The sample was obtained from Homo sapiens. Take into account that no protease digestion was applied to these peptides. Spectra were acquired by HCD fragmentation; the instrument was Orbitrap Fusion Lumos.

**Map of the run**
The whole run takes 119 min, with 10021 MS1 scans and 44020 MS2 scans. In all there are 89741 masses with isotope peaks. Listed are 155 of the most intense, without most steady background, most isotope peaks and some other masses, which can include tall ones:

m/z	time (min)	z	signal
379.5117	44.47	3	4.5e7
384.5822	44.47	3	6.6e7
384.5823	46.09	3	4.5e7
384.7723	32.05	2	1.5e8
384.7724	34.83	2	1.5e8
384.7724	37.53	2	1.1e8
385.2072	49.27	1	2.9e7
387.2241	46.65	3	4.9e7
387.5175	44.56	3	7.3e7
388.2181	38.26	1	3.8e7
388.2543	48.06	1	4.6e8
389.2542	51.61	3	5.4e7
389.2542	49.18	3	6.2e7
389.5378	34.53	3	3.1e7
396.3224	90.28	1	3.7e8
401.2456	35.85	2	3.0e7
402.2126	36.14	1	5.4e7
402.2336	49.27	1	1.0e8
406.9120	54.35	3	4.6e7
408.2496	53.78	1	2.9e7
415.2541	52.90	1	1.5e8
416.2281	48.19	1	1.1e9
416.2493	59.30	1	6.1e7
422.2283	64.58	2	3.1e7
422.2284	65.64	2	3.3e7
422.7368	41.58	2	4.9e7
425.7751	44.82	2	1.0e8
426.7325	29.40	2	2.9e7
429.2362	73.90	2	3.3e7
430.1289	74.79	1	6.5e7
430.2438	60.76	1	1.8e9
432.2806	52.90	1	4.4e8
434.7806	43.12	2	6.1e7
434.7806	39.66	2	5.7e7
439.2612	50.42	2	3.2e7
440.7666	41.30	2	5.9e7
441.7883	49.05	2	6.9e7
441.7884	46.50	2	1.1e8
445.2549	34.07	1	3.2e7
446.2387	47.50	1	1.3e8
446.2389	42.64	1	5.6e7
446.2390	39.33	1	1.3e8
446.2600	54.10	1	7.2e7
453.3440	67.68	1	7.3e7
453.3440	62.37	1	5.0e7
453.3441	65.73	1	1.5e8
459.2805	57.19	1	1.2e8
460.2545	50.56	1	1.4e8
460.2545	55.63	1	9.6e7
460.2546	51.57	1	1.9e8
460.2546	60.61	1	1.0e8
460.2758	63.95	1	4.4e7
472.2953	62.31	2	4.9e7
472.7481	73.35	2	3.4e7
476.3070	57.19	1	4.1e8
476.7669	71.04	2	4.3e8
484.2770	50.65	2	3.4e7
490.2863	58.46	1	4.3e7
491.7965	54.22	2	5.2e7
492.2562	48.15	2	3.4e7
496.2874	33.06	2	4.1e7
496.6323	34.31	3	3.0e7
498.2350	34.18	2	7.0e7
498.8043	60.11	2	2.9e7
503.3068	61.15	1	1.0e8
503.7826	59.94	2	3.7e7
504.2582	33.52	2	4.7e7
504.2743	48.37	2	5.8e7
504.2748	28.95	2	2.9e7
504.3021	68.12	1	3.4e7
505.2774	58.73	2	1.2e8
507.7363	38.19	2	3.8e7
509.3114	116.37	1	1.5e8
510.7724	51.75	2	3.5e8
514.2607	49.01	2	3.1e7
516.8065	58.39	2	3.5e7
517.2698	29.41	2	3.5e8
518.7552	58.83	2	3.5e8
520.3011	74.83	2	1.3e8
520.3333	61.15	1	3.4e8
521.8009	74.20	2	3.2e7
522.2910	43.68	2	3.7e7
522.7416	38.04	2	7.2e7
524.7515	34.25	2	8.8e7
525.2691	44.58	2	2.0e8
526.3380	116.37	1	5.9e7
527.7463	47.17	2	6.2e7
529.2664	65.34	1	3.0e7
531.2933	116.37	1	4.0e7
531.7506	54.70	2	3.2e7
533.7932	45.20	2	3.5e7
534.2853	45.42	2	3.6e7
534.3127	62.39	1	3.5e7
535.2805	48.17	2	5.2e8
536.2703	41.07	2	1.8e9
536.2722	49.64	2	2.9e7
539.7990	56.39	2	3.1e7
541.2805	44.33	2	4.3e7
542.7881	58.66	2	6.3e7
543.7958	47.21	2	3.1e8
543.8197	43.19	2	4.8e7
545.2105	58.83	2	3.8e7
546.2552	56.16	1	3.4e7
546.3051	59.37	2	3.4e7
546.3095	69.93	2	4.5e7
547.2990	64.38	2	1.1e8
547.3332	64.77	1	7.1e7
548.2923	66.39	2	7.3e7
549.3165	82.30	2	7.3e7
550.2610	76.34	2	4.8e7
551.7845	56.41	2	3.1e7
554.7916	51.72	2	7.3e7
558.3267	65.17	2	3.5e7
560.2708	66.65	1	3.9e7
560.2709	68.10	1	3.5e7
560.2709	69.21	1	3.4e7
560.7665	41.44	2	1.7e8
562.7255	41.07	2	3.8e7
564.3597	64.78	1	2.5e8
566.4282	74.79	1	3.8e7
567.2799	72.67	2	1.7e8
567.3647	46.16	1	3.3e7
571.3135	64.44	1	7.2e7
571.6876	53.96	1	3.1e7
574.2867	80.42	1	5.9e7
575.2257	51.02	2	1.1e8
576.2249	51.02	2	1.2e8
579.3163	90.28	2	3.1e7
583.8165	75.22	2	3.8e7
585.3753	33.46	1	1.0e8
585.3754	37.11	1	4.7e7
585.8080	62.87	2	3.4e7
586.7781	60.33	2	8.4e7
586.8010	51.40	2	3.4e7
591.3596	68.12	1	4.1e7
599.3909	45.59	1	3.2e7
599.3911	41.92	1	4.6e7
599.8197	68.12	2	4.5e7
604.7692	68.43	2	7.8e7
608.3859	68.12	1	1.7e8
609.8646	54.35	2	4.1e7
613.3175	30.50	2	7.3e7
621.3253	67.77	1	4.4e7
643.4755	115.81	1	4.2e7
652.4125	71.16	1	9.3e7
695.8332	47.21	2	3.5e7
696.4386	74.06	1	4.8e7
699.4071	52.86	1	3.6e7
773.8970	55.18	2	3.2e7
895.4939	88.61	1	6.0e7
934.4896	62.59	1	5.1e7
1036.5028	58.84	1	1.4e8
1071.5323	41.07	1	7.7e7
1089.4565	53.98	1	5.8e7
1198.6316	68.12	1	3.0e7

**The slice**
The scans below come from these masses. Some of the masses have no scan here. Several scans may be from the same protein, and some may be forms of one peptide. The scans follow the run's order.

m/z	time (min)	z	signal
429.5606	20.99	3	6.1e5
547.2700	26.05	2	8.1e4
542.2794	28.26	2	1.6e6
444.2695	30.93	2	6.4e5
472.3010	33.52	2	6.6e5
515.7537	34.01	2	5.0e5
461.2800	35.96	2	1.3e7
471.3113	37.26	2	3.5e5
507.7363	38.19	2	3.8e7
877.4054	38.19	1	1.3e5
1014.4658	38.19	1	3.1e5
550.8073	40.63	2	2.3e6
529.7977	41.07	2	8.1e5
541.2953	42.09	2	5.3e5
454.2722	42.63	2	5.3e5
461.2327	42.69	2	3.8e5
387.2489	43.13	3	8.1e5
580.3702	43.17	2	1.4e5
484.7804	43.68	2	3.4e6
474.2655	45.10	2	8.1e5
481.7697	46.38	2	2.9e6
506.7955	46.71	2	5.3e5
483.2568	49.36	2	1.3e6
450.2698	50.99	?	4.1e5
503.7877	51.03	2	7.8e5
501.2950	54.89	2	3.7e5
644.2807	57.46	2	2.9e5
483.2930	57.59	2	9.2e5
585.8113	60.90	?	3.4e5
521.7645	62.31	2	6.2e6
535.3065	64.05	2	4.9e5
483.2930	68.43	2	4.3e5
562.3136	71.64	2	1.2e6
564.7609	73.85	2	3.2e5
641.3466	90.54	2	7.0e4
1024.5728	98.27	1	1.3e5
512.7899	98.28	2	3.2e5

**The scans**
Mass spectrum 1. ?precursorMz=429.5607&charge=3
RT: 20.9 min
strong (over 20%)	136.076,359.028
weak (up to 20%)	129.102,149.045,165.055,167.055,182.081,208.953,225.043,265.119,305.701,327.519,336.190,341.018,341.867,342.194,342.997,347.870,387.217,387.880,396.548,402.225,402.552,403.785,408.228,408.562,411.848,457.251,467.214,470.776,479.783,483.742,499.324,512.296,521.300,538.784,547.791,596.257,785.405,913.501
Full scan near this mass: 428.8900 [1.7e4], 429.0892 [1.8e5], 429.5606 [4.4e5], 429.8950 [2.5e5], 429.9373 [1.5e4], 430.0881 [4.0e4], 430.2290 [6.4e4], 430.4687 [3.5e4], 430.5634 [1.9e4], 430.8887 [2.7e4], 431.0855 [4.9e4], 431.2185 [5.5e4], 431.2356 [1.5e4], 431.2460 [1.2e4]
Best candidate: KKLEKETTM[+15.9949]Y (good, 90%)
From: Alpha-taxilin (TXLNA, P40222)
Fragment matches: 136.076 (imm Y), 129.102 (b2++), 182.081 (y1+), 408.562 (p-CH4SO+++ iso1), 408.228 (p-CH4SO+++), 479.783 (b8++), 470.776 (b8-H2O++), 596.257 (y5-CH4SO+), 467.214 (y4-CH4SO+), 265.119 (y2-CH4SO+), 305.701 (b5-NH3++), 499.324 (b4+)

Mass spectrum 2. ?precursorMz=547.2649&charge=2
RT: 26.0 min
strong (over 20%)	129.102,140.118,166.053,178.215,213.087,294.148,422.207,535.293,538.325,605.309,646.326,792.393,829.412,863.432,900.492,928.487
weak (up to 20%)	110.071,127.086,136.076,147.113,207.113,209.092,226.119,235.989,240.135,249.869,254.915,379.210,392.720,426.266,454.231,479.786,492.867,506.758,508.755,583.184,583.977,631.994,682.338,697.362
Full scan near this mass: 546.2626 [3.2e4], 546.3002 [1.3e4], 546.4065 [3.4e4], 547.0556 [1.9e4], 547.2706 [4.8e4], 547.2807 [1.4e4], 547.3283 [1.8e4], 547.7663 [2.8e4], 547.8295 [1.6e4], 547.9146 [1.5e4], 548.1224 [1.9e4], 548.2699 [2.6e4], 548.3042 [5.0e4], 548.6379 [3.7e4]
Best candidate: ETAEQLQKM[+15.9949] (firm, 98%)
From: Protein mono-ADP-ribosyltransferase PARP4 (PARP4, Q9UKK3)
Fragment matches: 166.053 (y1+), 294.148 (y2+), 928.487 (b8+), 646.326 (y5-NH3+), 213.087 (b2-H2O+), 535.293 (y4+), 792.393 (y6+), 863.432 (y7+), 422.207 (y3+)

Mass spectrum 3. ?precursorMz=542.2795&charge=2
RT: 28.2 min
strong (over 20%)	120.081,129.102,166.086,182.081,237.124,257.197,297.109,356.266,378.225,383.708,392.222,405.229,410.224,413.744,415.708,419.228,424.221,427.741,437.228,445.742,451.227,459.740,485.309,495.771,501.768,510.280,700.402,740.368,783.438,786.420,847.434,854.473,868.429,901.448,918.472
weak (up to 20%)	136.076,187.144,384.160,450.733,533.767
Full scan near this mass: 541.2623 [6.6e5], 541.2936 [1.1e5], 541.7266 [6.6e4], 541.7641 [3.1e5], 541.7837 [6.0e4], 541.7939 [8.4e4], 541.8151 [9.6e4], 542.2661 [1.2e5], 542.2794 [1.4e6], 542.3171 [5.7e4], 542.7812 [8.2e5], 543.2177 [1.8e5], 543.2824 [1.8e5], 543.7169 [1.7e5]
Best candidate: KKVETNM[+15.9949]AF (firm, 99%)
From: Plasma protease C1 inhibitor (SERPING1, P05155)
Fragment matches: 166.086 (y1+), 510.280 (p-CH4SO++), 120.081 (imm F), 237.124 (y2+), 424.221 (b7++), 459.740 (b8++), 918.472 (b8+), 451.227 (b8-NH3++), 847.434 (b7+), 415.708 (b7-NH3++), 854.473 (b8-CH4SO+), 700.402 (b6+), 901.448 (b8-NH3+), 356.266 (b3+), 783.438 (b7-CH4SO+), 485.309 (b4+), 257.197 (b2+), 450.733 (b8-H2O++), 533.767 (p-NH3++), 384.160 (y3+)

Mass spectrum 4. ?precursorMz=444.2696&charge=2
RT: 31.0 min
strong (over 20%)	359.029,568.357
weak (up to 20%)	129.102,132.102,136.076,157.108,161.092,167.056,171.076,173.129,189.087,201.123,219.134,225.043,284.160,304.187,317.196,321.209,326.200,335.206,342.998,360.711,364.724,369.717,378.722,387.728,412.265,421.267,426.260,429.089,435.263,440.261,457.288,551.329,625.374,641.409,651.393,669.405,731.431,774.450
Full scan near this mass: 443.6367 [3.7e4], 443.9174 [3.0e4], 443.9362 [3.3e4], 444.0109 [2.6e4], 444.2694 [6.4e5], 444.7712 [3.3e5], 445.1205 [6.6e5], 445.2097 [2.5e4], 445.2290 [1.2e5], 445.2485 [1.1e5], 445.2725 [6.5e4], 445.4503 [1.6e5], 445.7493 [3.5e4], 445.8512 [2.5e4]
Best candidate: RPSVKTSL (good, 90%); or RVQLATSI (speculative, 5%)
More than one peptide fits the precursor and some of the fragments.
From: Kinase D-interacting substrate of 220 kDa (KIDINS220, Q9ULH0)
Fragment matches for the first candidate: 568.357 (b5+), 219.134 (y2+), 335.206 (b6++), 435.263 (p-H2O++), 440.261 (b4+), 378.722 (b7++), 669.405 (b6+), 369.717 (b7-H2O++), 412.265 (a4+), 326.200 (b6-H2O++), 651.393 (b6-H2O+), 132.102 (y1+), 641.409 (a6+), 551.329 (b5-NH3+), 731.431 (y7+), 284.160 (int. PSV), 201.123 (y2-H2O+)

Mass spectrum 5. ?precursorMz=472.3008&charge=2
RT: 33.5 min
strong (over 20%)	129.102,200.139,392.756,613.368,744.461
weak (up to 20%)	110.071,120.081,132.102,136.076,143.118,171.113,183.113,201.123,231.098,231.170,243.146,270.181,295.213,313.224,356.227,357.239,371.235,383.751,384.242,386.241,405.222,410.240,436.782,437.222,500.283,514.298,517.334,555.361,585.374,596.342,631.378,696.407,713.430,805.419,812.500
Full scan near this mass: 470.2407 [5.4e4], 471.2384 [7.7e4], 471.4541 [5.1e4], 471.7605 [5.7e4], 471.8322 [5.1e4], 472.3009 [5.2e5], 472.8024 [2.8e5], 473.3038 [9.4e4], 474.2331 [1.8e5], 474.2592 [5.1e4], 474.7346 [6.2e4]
Best candidate: AKLNKSAVL (firm, 99%)
From: Sterol regulatory element-binding protein 1 (SREBF1, P36956)
Fragment matches: 744.461 (y7+), 200.139 (b2+), 613.368 (y6-H2O+), 812.500 (b8+), 132.102 (y1+), 713.430 (b7+), 631.378 (y6+), 436.782 (y8++), 231.170 (y2+), 386.241 (int. KSAV), 313.224 (b3+), 183.113 (b2-NH3+), 555.361 (b5+), 295.213 (b3-H2O+), 517.334 (y5+), 356.227 (int. KLN), 143.118 (int. AV-CO), 171.113 (int. AV), 243.146 (int. NK), 696.407 (b7-NH3+), 410.240 (b4-NH3+)

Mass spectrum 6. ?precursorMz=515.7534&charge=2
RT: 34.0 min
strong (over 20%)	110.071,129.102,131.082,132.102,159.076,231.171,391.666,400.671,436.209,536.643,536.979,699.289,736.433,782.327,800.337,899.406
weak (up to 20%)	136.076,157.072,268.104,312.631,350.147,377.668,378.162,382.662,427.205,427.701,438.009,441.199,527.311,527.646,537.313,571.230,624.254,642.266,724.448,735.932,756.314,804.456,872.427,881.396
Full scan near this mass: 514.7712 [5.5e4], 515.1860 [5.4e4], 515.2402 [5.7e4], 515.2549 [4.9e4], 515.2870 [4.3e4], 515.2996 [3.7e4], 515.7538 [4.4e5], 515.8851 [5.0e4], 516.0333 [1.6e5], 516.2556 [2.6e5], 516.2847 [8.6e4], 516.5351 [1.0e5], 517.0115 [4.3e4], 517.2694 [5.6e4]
Best candidate: SAM[+15.9949]QHQTVL (firm, 99%)
From: Plasma protease C1 inhibitor (SERPING1, P05155)
Fragment matches: 800.337 (b7+), 391.666 (b7-H2O++), 782.327 (b7-H2O+), 400.671 (b7++), 131.082 (a2+), 132.102 (y1+), 159.076 (b2+), 899.406 (b8+), 699.289 (b6+), 110.071 (imm H), 231.171 (y2+), 881.396 (b8-H2O+), 872.427 (y7+), 441.199 (b8-H2O++), 571.230 (b5+), 350.147 (b6++)

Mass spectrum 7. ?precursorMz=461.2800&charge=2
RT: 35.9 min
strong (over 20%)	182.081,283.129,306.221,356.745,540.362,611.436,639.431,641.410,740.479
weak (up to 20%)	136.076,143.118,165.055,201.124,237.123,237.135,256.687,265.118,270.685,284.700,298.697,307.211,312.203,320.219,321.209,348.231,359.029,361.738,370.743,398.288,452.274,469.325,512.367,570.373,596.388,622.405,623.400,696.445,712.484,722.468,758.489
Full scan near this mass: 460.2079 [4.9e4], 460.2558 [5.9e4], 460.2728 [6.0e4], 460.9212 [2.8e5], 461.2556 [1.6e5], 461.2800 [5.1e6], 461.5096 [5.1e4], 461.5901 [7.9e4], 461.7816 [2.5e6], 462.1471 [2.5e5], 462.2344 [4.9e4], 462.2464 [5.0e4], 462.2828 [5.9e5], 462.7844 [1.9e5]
Best candidate: RKLAAVTY (firm, 98%)
From: Septin-7 (SEPTIN7, Q16181)
Fragment matches: 639.431 (b6+), 283.129 (y2+), 611.436 (a6+), 182.081 (y1+), 540.362 (b5+), 740.479 (b7+), 722.468 (b7-H2O+), 136.076 (imm Y), 361.738 (b7-H2O++), 452.274 (p-H2O++), 370.743 (b7++), 265.118 (y2-H2O+), 712.484 (a7+), 320.219 (b6++), 469.325 (b4+), 512.367 (a5+), 201.124 (int. VT), 270.685 (b5++), 398.288 (b3+), 622.405 (b6-NH3+)

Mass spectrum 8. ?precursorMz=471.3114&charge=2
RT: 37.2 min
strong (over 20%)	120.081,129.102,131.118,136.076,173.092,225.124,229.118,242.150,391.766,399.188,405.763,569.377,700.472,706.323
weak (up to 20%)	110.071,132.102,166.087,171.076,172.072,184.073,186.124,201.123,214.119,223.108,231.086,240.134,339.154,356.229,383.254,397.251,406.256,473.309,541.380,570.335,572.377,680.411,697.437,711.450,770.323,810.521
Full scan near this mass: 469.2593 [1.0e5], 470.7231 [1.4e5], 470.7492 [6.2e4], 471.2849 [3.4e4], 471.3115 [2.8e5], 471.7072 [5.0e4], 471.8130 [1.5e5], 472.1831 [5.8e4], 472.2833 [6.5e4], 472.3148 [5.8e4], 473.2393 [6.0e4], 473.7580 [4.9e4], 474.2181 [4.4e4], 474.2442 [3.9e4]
Best candidate: LQKVKNVL (firm, 99%)
From: SH3 domain and tetratricopeptide repeat-containing protein 1 (SH3TC1, Q8TE82)
Fragment matches: 700.472 (y6+), 242.150 (b2+), 405.763 (b7++), 225.124 (b2-NH3+), 406.256 (y7-NH3++), 473.309 (y4+), 572.377 (y5+), 356.229 (b6++), 132.102 (y1+), 397.251 (b7-NH3++), 711.450 (b6+), 810.521 (b7+)

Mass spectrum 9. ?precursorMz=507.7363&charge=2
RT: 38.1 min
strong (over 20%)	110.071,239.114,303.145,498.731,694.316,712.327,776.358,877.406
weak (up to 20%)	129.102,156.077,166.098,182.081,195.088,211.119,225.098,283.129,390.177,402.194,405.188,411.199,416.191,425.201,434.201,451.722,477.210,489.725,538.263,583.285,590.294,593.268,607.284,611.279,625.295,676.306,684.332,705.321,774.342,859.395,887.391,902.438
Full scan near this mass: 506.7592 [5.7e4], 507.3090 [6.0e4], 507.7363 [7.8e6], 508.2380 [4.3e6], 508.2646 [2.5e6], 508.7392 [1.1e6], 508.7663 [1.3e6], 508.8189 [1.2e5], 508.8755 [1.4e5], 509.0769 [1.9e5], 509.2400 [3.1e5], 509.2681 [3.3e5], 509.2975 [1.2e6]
Best candidate: HTADISSHF (firm, 99%)
From: Dual specificity protein phosphatase 5 (DUSP5, Q16690)
Fragment matches: 110.071 (imm H), 498.731 (p-H2O++), 694.316 (b7-H2O+), 877.406 (y8+), 239.114 (b2+), 303.145 (y2+), 776.358 (y7+), 712.327 (b7+), 416.191 (b8-H2O++), 425.201 (b8++), 590.294 (y5+), 477.210 (y4+), 390.177 (y3+), 538.263 (b5+), 705.321 (y6+), 607.284 (b6-H2O+), 211.119 (a2+), 225.098 (int. SH), 859.395 (y8-H2O+), 684.332 (a7+), 625.295 (b6+)

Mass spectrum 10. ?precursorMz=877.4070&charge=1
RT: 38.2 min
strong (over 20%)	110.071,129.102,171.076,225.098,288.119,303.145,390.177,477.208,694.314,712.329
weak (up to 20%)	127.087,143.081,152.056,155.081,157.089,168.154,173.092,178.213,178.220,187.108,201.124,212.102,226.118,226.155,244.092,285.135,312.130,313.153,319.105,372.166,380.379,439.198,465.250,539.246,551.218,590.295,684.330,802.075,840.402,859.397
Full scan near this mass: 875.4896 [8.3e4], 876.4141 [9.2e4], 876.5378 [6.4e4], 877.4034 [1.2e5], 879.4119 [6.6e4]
Against scan 9, the neutral mass is about 137.06 Da lighter. Shared peaks include scan 9's y2+, y3+, y4+ and y5+.
Best candidate: TADISSHF (firm, 99%)
From: Dual specificity protein phosphatase 5 (DUSP5, Q16690)
Fragment matches: 303.145 (y2+), 288.119 (b3+), 390.177 (y3+), 477.208 (y4+), 225.098 (int. SH), 110.071 (imm H), 712.329 (b7+), 694.314 (b7-H2O+), 684.330 (a7+), 285.135 (y2-H2O+), 859.397 (p-H2O+), 201.124 (int. IS), 590.295 (y5+), 173.092 (b2+), 312.130 (int. SSH), 372.166 (y3-H2O+)

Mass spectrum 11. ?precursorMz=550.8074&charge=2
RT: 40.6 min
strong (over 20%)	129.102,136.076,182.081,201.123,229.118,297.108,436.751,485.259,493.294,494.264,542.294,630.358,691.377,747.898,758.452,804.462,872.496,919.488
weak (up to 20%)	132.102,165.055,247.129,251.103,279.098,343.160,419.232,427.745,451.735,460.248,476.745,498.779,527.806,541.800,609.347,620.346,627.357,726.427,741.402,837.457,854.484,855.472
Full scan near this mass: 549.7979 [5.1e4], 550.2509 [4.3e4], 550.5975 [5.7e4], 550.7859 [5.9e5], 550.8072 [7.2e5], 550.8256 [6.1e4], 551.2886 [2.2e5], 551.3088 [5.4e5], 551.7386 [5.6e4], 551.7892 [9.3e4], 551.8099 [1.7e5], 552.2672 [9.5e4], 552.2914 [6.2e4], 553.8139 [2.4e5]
Best candidate: DLNKRVQDL (firm, 99%)
From: Alpha-taxilin (TXLNA, P40222)
Fragment matches: 201.123 (a2+), 872.496 (y7+), 485.259 (b8++), 436.751 (y7++), 542.294 (p-NH3++), 493.294 (y8++), 758.452 (y6+), 229.118 (b2+), 630.358 (y5+), 427.745 (b7++), 855.472 (y7-NH3+), 247.129 (y2+), 627.357 (b5+), 854.484 (b7+), 609.347 (b5-H2O+), 541.800 (p-H2O++), 726.427 (b6+), 132.102 (y1+), 419.232 (b7-NH3++), 476.745 (b8-NH3++), 837.457 (b7-NH3+), 343.160 (b3+)

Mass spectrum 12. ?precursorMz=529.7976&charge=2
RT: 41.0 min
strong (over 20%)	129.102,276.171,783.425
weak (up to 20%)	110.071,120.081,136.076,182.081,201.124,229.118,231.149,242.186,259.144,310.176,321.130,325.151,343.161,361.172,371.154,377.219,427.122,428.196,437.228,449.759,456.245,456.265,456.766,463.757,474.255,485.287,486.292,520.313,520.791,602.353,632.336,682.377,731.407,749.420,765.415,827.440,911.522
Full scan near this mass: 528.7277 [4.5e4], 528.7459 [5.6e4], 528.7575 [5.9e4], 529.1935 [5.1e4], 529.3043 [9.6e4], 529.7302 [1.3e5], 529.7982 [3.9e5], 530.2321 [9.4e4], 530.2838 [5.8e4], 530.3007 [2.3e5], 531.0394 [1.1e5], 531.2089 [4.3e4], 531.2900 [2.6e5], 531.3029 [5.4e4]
Best candidate: FKTGTTLKY (firm, 99%)
From: C4b-binding protein alpha chain (C4BPA, P04003)
Fragment matches: 783.425 (y7+), 276.171 (b2+), 310.176 (y2+), 120.081 (imm F), 749.420 (b7+), 520.791 (p-H2O++), 682.377 (y6+), 731.407 (b7-H2O+), 765.415 (y7-H2O+), 182.081 (y1+), 136.076 (imm Y), 911.522 (y8+), 456.766 (y8++ iso1), 242.186 (int. LK), 456.265 (y8++), 377.219 (b3+), 259.144 (b2-NH3+), 361.172 (int. TGTT)

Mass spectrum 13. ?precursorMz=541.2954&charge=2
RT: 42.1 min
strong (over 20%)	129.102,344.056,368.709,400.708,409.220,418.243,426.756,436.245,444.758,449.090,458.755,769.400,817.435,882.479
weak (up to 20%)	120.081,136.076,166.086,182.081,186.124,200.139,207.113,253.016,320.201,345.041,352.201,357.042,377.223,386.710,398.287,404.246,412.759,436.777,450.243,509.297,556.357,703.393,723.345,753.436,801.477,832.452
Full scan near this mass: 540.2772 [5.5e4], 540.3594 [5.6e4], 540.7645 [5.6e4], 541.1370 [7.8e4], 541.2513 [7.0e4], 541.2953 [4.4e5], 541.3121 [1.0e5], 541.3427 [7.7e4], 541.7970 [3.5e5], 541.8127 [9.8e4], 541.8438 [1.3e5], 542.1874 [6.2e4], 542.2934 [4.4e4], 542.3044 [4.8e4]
Best candidate: RKISAM[+15.9949]NVF (firm, 99%)
From: WD repeat and FYVE domain-containing protein 3 (WDFY3, Q8IZQ1)
Fragment matches: 458.755 (b8++), 409.220 (b7++), 400.708 (b7-NH3++), 817.435 (b7+), 703.393 (b6+), 450.243 (b8-NH3++), 120.081 (imm F), 509.297 (p-CH4SO++), 352.201 (b6++), 753.436 (b7-CH4SO+), 166.086 (y1+), 556.357 (b5+), 398.287 (b3+)

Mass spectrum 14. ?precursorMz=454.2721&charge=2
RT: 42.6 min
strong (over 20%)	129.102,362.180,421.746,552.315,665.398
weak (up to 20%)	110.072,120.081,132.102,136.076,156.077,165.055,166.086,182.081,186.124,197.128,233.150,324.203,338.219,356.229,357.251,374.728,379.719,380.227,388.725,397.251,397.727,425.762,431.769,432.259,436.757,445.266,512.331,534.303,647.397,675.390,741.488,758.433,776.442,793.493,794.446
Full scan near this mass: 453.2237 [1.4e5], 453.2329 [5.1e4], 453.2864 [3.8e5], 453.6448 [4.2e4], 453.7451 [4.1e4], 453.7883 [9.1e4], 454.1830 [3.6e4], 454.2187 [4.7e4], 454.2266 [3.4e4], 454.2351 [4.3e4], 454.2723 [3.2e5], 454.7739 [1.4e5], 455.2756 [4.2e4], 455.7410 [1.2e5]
Best candidate: GGKLRYTL (firm, 99%)
From: Basement membrane-specific heparan sulfate proteoglycan core protein (HSPG2, P98160)
Fragment matches: 665.398 (y5+), 552.315 (y4+), 136.076 (imm Y), 132.102 (y1+), 379.719 (b7-H2O++), 425.762 (y7++), 793.493 (y6+), 397.251 (y6++), 776.442 (b7+), 186.124 (int. GK), 675.390 (b6+), 233.150 (y2+), 512.331 (b5+), 534.303 (y4-H2O+), 338.219 (b4-H2O+), 758.433 (b7-H2O+), 388.725 (b7++), 445.266 (p-H2O++), 647.397 (a6+), 356.229 (b4+)

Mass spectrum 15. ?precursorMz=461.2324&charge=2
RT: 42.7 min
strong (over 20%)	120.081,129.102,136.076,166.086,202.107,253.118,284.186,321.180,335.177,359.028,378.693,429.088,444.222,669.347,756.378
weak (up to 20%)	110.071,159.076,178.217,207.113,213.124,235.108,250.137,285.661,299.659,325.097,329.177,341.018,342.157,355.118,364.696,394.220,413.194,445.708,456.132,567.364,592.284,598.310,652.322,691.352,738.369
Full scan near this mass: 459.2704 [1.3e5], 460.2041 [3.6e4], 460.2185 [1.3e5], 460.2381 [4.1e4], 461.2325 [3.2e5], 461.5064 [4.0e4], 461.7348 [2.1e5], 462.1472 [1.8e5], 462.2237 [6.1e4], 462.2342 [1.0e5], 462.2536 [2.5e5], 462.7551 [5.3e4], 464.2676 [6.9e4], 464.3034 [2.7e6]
Best candidate: KQHGFASF (firm, 98%)
From: Store-operated calcium entry-associated regulatory factor (SARAF, Q96BY9)
Fragment matches: 166.086 (y1+), 120.081 (imm F), 253.118 (y2+), 378.693 (b7++), 669.347 (b6+), 335.177 (b6++), 756.378 (b7+), 110.071 (imm H), 598.310 (b5+), 235.108 (y2-H2O+), 394.220 (b3+), 413.194 (int. HGFA), 738.369 (b7-H2O+), 159.076 (int. AS), 342.157 (int. HGF), 652.322 (b6-NH3+), 299.659 (b5++)

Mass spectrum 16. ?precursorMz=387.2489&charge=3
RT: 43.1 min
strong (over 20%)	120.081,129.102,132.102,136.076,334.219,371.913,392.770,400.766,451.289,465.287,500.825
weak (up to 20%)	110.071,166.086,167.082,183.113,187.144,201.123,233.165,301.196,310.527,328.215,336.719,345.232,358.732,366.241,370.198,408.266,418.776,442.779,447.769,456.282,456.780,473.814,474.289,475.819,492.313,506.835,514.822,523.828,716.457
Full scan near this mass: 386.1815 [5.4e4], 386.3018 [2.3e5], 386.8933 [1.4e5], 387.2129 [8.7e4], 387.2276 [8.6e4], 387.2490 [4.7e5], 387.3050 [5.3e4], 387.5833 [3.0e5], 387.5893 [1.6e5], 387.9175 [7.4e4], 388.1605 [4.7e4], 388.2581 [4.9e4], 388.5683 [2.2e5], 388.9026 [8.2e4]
Best candidate: FLRVRKEVL (firm, 99%)
From: Protein mono-ADP-ribosyltransferase PARP4 (PARP4, Q9UKK3)
Fragment matches: 465.287 (b7++), 120.081 (imm F), 400.766 (b6++), 132.102 (y1+), 456.780 (b7-H2O++ iso1), 514.822 (b8++), 456.282 (b7-H2O++), 233.165 (a2+), 506.835 (y8++), 336.719 (b5++)

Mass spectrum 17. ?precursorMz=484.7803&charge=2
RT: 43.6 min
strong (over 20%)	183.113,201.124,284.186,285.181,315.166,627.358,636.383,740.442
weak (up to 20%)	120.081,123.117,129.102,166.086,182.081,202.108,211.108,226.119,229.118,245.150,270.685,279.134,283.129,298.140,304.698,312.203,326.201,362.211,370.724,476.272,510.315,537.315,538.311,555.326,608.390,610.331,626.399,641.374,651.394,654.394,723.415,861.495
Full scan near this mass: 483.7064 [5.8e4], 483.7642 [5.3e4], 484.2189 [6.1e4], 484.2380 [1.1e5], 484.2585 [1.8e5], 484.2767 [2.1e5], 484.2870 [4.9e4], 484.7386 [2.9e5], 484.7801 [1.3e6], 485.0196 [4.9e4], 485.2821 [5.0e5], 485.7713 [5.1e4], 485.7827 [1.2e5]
Best candidate: EVIGRVPQA (firm, 99%)
From: Methylmalonate-semialdehyde/malonate-semialdehyde dehydrogenase [acylating], mitochondrial (ALDH6A1, Q02252)
Fragment matches: 740.442 (y7+), 627.358 (y6+), 201.124 (a2+), 636.383 (b6-H2O+), 315.166 (y3+), 537.315 (b5-H2O+), 610.331 (y6-NH3+), 229.118 (b2+), 226.119 (int. PQ), 211.108 (b2-H2O+), 298.140 (y3-NH3+), 362.211 (y7-NH3++), 723.415 (y7-NH3+), 476.272 (p-NH3++), 654.394 (b6+), 861.495 (b8-H2O+), 555.326 (b5+), 370.724 (y7++), 626.399 (a6+)

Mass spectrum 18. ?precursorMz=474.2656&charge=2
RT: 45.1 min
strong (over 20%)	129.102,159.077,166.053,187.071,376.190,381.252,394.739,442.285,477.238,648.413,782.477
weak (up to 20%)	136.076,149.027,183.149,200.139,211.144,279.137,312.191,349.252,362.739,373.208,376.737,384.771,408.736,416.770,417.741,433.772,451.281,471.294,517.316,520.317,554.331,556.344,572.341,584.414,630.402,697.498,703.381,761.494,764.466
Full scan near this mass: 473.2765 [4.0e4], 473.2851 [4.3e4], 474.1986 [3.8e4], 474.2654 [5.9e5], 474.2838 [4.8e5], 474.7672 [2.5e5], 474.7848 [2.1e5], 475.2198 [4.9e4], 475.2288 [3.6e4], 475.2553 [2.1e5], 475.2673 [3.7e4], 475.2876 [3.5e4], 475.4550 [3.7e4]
Best candidate: AKTGLTPLM[+15.9949] (firm, 99%)
From: Ankyrin repeat domain-containing protein 17 (ANKRD17, O75179) (or a close relative)
Fragment matches: 166.053 (y1+), 376.190 (y3+), 477.238 (y4+), 782.477 (b8+), 279.137 (y2+), 572.341 (b6+), 554.331 (b6-H2O+), 764.466 (b8-H2O+), 312.191 (y3-CH4SO+), 200.139 (b2+), 471.294 (b5+), 373.208 (int. TGLT)

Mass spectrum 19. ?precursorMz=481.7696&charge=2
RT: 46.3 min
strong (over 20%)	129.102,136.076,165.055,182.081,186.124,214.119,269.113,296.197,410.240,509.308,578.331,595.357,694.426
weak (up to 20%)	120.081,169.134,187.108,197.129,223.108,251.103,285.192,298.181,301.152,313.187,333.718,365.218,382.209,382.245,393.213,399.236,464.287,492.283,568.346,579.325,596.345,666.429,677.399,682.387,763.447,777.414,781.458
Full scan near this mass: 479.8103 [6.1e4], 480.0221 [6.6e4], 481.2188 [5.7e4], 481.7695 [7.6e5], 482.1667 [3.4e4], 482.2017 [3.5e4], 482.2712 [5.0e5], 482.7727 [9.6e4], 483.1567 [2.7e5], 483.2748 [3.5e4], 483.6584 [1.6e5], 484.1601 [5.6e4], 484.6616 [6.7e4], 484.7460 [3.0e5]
Best candidate: GKPVVNVSY (firm, 99%)
From: Dual specificity protein phosphatase 5 (DUSP5, Q16690)
Fragment matches: 182.081 (y1+), 269.113 (y2+), 186.124 (b2+), 136.076 (imm Y), 410.240 (int. PVVN), 694.426 (b7+), 509.308 (int. PVVNV), 578.331 (b6-NH3+), 595.357 (b6+), 296.197 (int. PVV), 214.119 (int. VN), 197.129 (int. PV), 781.458 (b8+), 677.399 (b7-NH3+), 596.345 (int. PVVNVS), 169.134 (int. PV-CO), 187.108 (int. VS), 251.103 (y2-H2O+), 298.181 (b6++), 777.414 (y7+), 382.245 (b4+), 301.152 (int. NVS), 313.187 (int. VVN), 464.287 (b5-NH3+), 666.429 (a7+), 365.218 (b4-NH3+), 763.447 (b8-H2O+)

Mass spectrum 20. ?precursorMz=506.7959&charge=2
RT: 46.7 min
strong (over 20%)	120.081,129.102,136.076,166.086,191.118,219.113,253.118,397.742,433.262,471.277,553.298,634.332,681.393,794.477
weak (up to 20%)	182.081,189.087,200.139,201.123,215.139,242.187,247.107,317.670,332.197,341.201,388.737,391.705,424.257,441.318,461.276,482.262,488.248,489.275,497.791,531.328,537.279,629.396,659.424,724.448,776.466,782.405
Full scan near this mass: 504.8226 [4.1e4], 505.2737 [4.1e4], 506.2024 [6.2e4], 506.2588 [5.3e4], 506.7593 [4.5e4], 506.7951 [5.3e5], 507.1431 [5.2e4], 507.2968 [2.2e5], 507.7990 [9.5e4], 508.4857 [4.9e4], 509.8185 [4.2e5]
Best candidate: AFLKAKTSF (firm, 99%)
From: WD repeat and FYVE domain-containing protein 3 (WDFY3, Q8IZQ1)
Fragment matches: 191.118 (a2+), 681.393 (y6+), 219.113 (b2+), 794.477 (y7+), 120.081 (imm F), 553.298 (y5+), 397.742 (y7++), 471.277 (y8++), 253.118 (y2+), 166.086 (y1+), 189.087 (int. TS), 482.262 (y4+), 341.201 (y6++), 497.791 (p-H2O++), 200.139 (int. KA), 242.187 (int. LK), 332.197 (b3+), 776.466 (y7-H2O+), 659.424 (b6+), 531.328 (b5+), 424.257 (b8++), 388.737 (y7-H2O++), 441.318 (int. LKAK)

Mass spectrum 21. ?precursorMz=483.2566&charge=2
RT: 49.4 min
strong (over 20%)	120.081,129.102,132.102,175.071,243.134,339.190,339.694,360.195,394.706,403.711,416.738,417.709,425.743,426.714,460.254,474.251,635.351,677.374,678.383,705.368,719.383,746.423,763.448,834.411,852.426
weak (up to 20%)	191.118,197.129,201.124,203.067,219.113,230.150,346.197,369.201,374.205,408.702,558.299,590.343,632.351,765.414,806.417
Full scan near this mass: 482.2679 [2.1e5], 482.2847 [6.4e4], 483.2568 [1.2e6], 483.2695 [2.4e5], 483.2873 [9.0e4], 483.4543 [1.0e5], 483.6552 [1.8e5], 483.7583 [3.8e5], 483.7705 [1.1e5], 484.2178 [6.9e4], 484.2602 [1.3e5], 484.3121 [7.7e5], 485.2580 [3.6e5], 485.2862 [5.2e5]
Best candidate: DSKRAFEL (firm, 99%)
From: Flotillin-2 (FLOT2, Q14254)
Fragment matches: 425.743 (y7++), 417.709 (b7++), 834.411 (b7+), 120.081 (imm F), 243.134 (y2-H2O+), 705.368 (b6+), 132.102 (y1+), 474.251 (p-H2O++), 763.448 (y6+), 635.351 (y5+), 175.071 (a2+), 677.374 (a6+), 746.423 (y6-NH3+), 416.738 (y7-H2O++), 408.702 (b7-H2O++), 191.118 (int. AF-CO), 203.067 (b2+), 219.113 (int. AF), 806.417 (a7+), 558.299 (b5+)

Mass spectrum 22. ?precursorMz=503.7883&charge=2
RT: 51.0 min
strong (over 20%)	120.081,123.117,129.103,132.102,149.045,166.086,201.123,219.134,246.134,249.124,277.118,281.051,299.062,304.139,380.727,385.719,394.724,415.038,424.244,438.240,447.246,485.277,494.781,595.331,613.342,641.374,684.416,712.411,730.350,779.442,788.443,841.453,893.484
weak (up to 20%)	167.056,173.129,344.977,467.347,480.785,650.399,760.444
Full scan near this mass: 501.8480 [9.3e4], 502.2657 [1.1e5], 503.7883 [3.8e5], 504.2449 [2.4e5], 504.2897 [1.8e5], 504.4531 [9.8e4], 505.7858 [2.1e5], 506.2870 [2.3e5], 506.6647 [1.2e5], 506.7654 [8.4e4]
Best candidate: LNKREFSL (fair, 75%); or GGLERKFSL (speculative, 5%); or other (speculative, 20%)
More than one peptide fits the precursor and some of the fragments.
Fragment matches for the first candidate: 447.246 (y7++), 120.081 (imm F), 788.443 (b6+), 219.134 (y2+), 394.724 (b6++), 641.374 (b5+), 385.719 (b6-H2O++), 779.442 (y6+), 438.240 (b7++), 494.781 (p-H2O++), 893.484 (y7+), 201.123 (y2-H2O+), 132.102 (y1+), 760.444 (a6+)

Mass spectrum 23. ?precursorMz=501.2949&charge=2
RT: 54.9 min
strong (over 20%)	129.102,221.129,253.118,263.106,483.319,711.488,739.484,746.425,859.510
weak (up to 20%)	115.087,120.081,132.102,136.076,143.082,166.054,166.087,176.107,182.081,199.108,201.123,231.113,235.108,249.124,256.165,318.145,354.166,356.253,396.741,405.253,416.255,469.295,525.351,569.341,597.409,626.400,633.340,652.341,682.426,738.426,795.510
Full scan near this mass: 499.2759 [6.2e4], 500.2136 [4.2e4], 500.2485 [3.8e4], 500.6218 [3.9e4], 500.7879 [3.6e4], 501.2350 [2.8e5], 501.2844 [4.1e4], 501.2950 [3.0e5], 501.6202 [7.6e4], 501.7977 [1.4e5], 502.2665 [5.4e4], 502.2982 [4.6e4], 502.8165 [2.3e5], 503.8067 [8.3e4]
Best candidate: AAILRTLPM[+15.9949] (firm, 99%)
From: 60 kDa lysophospholipase (ASPG, Q86U10)
Fragment matches: 263.106 (y2+), 739.484 (b7+), 746.425 (y6+), 711.488 (a7+), 859.510 (y7+), 199.108 (y2-CH4SO+), 633.340 (y5+), 626.400 (b6+), 166.054 (y1+), 682.426 (y6-CH4SO+), 115.087 (a2+), 795.510 (y7-CH4SO+), 143.082 (b2+), 525.351 (b5+), 256.165 (b3+), 569.341 (y5-CH4SO+), 469.295 (p-CH4SO++)

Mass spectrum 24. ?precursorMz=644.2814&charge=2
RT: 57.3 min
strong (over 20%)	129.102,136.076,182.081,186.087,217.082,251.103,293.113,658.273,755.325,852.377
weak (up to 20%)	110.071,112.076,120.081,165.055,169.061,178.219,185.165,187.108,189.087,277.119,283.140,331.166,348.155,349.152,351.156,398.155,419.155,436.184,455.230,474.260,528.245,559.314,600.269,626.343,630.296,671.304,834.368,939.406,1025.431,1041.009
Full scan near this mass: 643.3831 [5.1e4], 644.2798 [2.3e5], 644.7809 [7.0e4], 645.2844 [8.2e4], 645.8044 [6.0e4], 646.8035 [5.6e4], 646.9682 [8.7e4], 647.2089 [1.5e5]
Best candidate: GQYSPPPYSEY (firm, 99%)
From: Store-operated calcium entry-associated regulatory factor (SARAF, Q96BY9)
Fragment matches: 852.377 (y7+), 755.325 (y6+), 186.087 (b2+), 136.076 (imm Y), 182.081 (y1+), 658.273 (y5+), 293.113 (y2-H2O+), 217.082 (int. SE), 251.103 (int. YS), 630.296 (b6+), 169.061 (b2-NH3+), 455.230 (int. PPPY), 671.304 (int. PPPYSE), 349.152 (b3+), 348.155 (int. YSP), 189.087 (int. SE-CO), 834.368 (y7-H2O+), 419.155 (b4-NH3+), 436.184 (b4+), 939.406 (y8+), 398.155 (y3+)

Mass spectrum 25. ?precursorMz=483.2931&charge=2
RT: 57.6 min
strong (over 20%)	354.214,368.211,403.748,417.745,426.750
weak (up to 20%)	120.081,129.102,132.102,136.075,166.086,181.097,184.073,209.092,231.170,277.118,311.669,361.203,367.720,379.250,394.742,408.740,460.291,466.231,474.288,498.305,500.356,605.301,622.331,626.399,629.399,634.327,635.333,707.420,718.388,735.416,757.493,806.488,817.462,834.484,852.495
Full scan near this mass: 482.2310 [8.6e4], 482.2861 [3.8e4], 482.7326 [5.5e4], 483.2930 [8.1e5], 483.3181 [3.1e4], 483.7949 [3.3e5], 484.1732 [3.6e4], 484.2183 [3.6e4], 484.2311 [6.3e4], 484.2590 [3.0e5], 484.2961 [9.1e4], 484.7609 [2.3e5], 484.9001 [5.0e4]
Best candidate: [-17.0265]-QPKERLVL (firm, 99%)
From: PX domain-containing protein kinase-like protein (PXK, Q7Z7A4)
Fragment matches: 417.745 (b7++), 368.211 (b6++), 735.416 (b6+), 311.669 (b5++), 629.399 (y5+), 757.493 (y6+), 834.484 (b7+), 209.092 (b2+), 622.331 (b5+), 132.102 (y1+), 474.288 (p-H2O++), 500.356 (y4+), 181.097 (a2+), 231.170 (y2+), 707.420 (a6+), 408.740 (b7-H2O++), 806.488 (a7+), 718.388 (b6-NH3+), 498.305 (int. ERLV), 379.250 (y6++), 466.231 (b4+), 605.301 (b5-NH3+), 817.462 (b7-NH3+)

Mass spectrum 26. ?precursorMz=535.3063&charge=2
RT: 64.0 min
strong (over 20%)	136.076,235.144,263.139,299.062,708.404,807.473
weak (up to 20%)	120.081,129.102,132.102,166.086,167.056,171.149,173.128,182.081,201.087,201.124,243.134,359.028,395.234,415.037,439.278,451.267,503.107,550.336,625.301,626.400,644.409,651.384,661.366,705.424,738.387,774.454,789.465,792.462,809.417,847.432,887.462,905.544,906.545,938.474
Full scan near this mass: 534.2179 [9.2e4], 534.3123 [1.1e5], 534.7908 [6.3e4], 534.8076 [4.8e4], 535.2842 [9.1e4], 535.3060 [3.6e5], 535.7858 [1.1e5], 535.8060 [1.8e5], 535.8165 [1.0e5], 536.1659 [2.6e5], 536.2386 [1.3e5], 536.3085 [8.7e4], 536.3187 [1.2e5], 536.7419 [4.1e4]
Best candidate: YVVGTVLRY (firm, 99%)
From: C4b-binding protein alpha chain (C4BPA, P04003)
Fragment matches: 807.473 (y7+), 235.144 (a2+), 708.404 (y6+), 136.076 (imm Y), 263.139 (b2+), 906.545 (y8+), 651.384 (y5+), 789.465 (y7-H2O+), 451.267 (y3+), 550.336 (y4+), 201.124 (int. TV), 395.234 (y7-H2O++), 173.128 (int. TV-CO), 182.081 (y1+)

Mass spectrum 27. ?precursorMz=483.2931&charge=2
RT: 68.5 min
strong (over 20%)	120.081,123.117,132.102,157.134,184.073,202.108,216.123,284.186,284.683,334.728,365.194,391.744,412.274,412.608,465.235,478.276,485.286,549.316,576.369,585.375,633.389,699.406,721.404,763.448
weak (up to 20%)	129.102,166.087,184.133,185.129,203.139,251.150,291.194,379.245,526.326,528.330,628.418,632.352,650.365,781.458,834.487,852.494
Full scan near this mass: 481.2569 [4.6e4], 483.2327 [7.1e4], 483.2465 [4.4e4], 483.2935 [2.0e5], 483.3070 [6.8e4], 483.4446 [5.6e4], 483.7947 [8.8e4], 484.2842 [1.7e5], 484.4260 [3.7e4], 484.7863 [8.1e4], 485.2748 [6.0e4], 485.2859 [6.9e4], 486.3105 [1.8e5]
Best candidate: LANLHITAL (fair, 70%); or LADRPPIAI (speculative, 20%)
More than one peptide fits the precursor and some of the fragments.
From: Dual specificity protein phosphatase 5 (DUSP5, Q16690), if the peptide is right
Fragment matches for the first candidate: 157.134 (a2+), 132.102 (y1+), 549.316 (b5+), 763.448 (b7+), 781.458 (y7+), 852.494 (y8+), 203.139 (y2+), 834.487 (b8+), 185.129 (b2+)

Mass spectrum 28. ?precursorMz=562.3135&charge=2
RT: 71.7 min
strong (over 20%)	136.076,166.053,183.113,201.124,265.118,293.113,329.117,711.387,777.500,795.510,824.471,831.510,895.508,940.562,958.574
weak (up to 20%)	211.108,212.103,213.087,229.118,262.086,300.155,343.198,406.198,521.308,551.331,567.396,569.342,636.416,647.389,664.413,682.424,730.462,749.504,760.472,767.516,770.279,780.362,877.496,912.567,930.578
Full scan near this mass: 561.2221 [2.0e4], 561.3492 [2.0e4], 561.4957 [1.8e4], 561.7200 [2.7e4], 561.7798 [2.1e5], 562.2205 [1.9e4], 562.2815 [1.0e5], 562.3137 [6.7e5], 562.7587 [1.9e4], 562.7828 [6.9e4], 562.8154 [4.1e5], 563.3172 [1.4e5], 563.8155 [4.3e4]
Best candidate: EVAIRLLYM[+15.9949] (firm, 99%)
From: Exportin-T (XPOT, O43592)
Fragment matches: 895.508 (y7+), 166.053 (y1+), 201.124 (a2+), 329.117 (y2+), 777.500 (b7-H2O+), 940.562 (b8-H2O+), 831.510 (y7-CH4SO+), 795.510 (b7+), 711.387 (y5+), 265.118 (y2-CH4SO+), 136.076 (imm Y), 824.471 (y6+), 958.574 (b8+), 664.413 (b6-H2O+), 229.118 (b2+), 551.331 (b5-H2O+), 767.516 (a7+), 647.389 (y5-CH4SO+), 930.578 (a8+), 682.424 (b6+), 760.472 (y6-CH4SO+), 211.108 (b2-H2O+), 569.342 (b5+), 300.155 (b3+)

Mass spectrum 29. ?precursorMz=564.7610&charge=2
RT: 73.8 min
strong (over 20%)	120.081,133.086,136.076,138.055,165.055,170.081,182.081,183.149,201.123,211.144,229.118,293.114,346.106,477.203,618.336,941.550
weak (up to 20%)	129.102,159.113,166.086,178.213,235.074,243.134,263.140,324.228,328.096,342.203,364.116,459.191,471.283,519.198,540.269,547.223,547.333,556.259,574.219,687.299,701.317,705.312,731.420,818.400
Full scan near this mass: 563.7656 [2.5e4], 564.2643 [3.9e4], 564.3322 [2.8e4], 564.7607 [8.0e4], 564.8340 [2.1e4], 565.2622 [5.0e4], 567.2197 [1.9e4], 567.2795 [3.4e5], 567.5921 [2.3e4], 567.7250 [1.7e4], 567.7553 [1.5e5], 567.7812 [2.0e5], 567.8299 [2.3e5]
Best candidate: DLIESM[+15.9949]LEY (firm, 99%)
From: Dual specificity protein kinase CLK2 (CLK2, P49760)
Fragment matches: 182.081 (y1+), 201.123 (a2+), 136.076 (imm Y), 229.118 (b2+), 293.114 (y2-H2O+), 477.203 (int. IESM[+15.9949]), 346.106 (int. ESM[+15.9949]-H2O), 705.312 (b6+), 687.299 (b6-H2O+), 342.203 (b3+), 540.269 (b5-H2O+), 818.400 (b7+), 364.116 (int. ESM[+15.9949])

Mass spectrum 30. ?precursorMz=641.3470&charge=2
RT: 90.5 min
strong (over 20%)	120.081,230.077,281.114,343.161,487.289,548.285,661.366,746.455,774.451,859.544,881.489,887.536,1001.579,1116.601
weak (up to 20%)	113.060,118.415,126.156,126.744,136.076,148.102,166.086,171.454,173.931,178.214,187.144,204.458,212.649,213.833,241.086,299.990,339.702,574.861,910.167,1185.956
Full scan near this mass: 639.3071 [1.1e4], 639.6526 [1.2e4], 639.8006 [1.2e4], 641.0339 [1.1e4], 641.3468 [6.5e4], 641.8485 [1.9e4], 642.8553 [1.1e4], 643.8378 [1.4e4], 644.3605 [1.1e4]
Best candidate: RYLDLILNDF (firm, 99%)
From: Lysine--tRNA ligase (KARS1, Q15046)
Fragment matches: 774.451 (b6+), 661.366 (b5+), 887.536 (b7+), 746.455 (a6+), 1001.579 (b8+), 548.285 (b4+), 230.077 (int. ND), 343.161 (int. LND), 859.544 (a7+), 281.114 (y2+), 1116.601 (b9+), 120.081 (imm F), 166.086 (y1+), 136.076 (imm Y)

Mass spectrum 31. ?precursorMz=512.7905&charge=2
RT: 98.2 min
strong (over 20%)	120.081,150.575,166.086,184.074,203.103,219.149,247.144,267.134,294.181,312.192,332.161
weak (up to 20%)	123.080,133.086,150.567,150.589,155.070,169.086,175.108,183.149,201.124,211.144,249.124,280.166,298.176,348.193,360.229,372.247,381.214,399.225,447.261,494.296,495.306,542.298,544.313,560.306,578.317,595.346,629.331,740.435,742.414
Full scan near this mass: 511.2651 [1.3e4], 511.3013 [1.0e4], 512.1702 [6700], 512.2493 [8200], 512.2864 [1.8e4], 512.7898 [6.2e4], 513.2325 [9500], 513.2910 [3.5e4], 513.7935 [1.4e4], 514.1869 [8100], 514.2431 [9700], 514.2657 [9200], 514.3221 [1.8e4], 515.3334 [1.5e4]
Best candidate: VFLSPLTTF (firm, 99%)
From: 2'-5'-oligoadenylate synthase 1 (OAS1, P00973)
Fragment matches: 166.086 (y1+), 120.081 (imm F), 219.149 (a2+), 267.134 (y2+), 247.144 (b2+), 294.181 (int. PLT-H2O), 312.192 (int. PLT), 203.103 (int. TT), 578.317 (y5+), 348.193 (int. FLS), 211.144 (int. PL), 298.176 (int. LSP), 447.261 (b4+), 544.313 (b5+), 183.149 (int. PL-CO), 201.124 (int. LS), 360.229 (b3+), 249.124 (y2-H2O+), 740.435 (b7-H2O+), 399.225 (int. SPLT), 560.306 (y5-H2O+), 280.166 (int. LSP-H2O), 175.108 (int. TT-CO)

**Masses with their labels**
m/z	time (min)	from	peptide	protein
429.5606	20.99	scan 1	KKLEKETTM[+15.9949]Y	TXLNA
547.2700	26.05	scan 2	ETAEQLQKM[+15.9949]	PARP4
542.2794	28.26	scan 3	KKVETNM[+15.9949]AF	SERPING1
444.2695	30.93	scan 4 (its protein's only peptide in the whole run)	RPSVKTSL	KIDINS220 (rests on one peptide)
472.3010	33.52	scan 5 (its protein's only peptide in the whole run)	AKLNKSAVL	SREBF1 (rests on one peptide)
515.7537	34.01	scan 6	SAM[+15.9949]QHQTVL	SERPING1
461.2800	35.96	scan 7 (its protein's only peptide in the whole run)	RKLAAVTY	SEPTIN7 (rests on one peptide)
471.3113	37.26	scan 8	LQKVKNVL	SH3TC1
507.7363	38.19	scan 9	HTADISSHF	DUSP5
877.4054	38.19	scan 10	TADISSHF	DUSP5
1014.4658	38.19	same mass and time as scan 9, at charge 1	HTADISSHF	DUSP5
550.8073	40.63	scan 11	DLNKRVQDL	TXLNA
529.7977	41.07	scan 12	FKTGTTLKY	C4BPA
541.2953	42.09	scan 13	RKISAM[+15.9949]NVF	WDFY3
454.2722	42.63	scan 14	GGKLRYTL	HSPG2
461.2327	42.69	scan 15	KQHGFASF	SARAF
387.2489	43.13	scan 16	FLRVRKEVL	PARP4
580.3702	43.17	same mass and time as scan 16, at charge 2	FLRVRKEVL	PARP4
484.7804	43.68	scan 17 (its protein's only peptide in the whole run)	EVIGRVPQA	ALDH6A1 (rests on one peptide)
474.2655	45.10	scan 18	AKTGLTPLM[+15.9949]	ANKRD17 (or a close relative)
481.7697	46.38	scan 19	GKPVVNVSY	DUSP5
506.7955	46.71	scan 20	AFLKAKTSF	WDFY3
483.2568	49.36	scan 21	DSKRAFEL	FLOT2
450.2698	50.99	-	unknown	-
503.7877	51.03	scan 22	LNKREFSL (uncertain)	-
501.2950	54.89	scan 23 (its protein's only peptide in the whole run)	AAILRTLPM[+15.9949]	ASPG (rests on one peptide)
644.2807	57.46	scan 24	GQYSPPPYSEY	SARAF
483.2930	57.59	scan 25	[-17.0265]-QPKERLVL	PXK
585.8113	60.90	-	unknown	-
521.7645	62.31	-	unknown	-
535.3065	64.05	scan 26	YVVGTVLRY	C4BPA
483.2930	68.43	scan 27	LANLHITAL (uncertain)	DUSP5, if the peptide is right
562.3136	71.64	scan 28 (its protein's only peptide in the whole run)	EVAIRLLYM[+15.9949]	XPOT (rests on one peptide)
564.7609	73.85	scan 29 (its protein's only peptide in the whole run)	DLIESM[+15.9949]LEY	CLK2 (rests on one peptide)
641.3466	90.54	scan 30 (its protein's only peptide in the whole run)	RYLDLILNDF	KARS1 (rests on one peptide)
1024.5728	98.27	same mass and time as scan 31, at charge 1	VFLSPLTTF	OAS1
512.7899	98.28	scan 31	VFLSPLTTF	OAS1

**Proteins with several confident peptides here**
- Scans 1 and 11: 2 peptides of Alpha-taxilin (TXLNA, P40222). These scans cover residues 423-432 and 480-488 of its 546 residues.
- Scans 2 and 16: 2 peptides of Protein mono-ADP-ribosyltransferase PARP4 (PARP4, Q9UKK3). These scans cover residues 312-320 and 392-400 of its 1724 residues.
- Scans 3 and 6: 2 peptides of Plasma protease C1 inhibitor (SERPING1, P05155). These scans cover residues 161-169 and 439-447 of its 500 residues.
- Scans 9, 10 and 19: 3 peptides of Dual specificity protein phosphatase 5 (DUSP5, Q16690). These scans cover residues 162-170 and 234-242 of its 384 residues. Scan 27 may belong here too.
- Scans 12 and 26: 2 peptides of C4b-binding protein alpha chain (C4BPA, P04003). These scans cover residues 71-79 and 322-330 of its 597 residues.
- Scans 13 and 20: 2 peptides of WD repeat and FYVE domain-containing protein 3 (WDFY3, Q8IZQ1). These scans cover residues 390-398 and 729-737 of its 3526 residues.
- Scans 15 and 24: 2 peptides of Store-operated calcium entry-associated regulatory factor (SARAF, Q96BY9). These scans cover residues 151-158 and 197-207 of its 339 residues.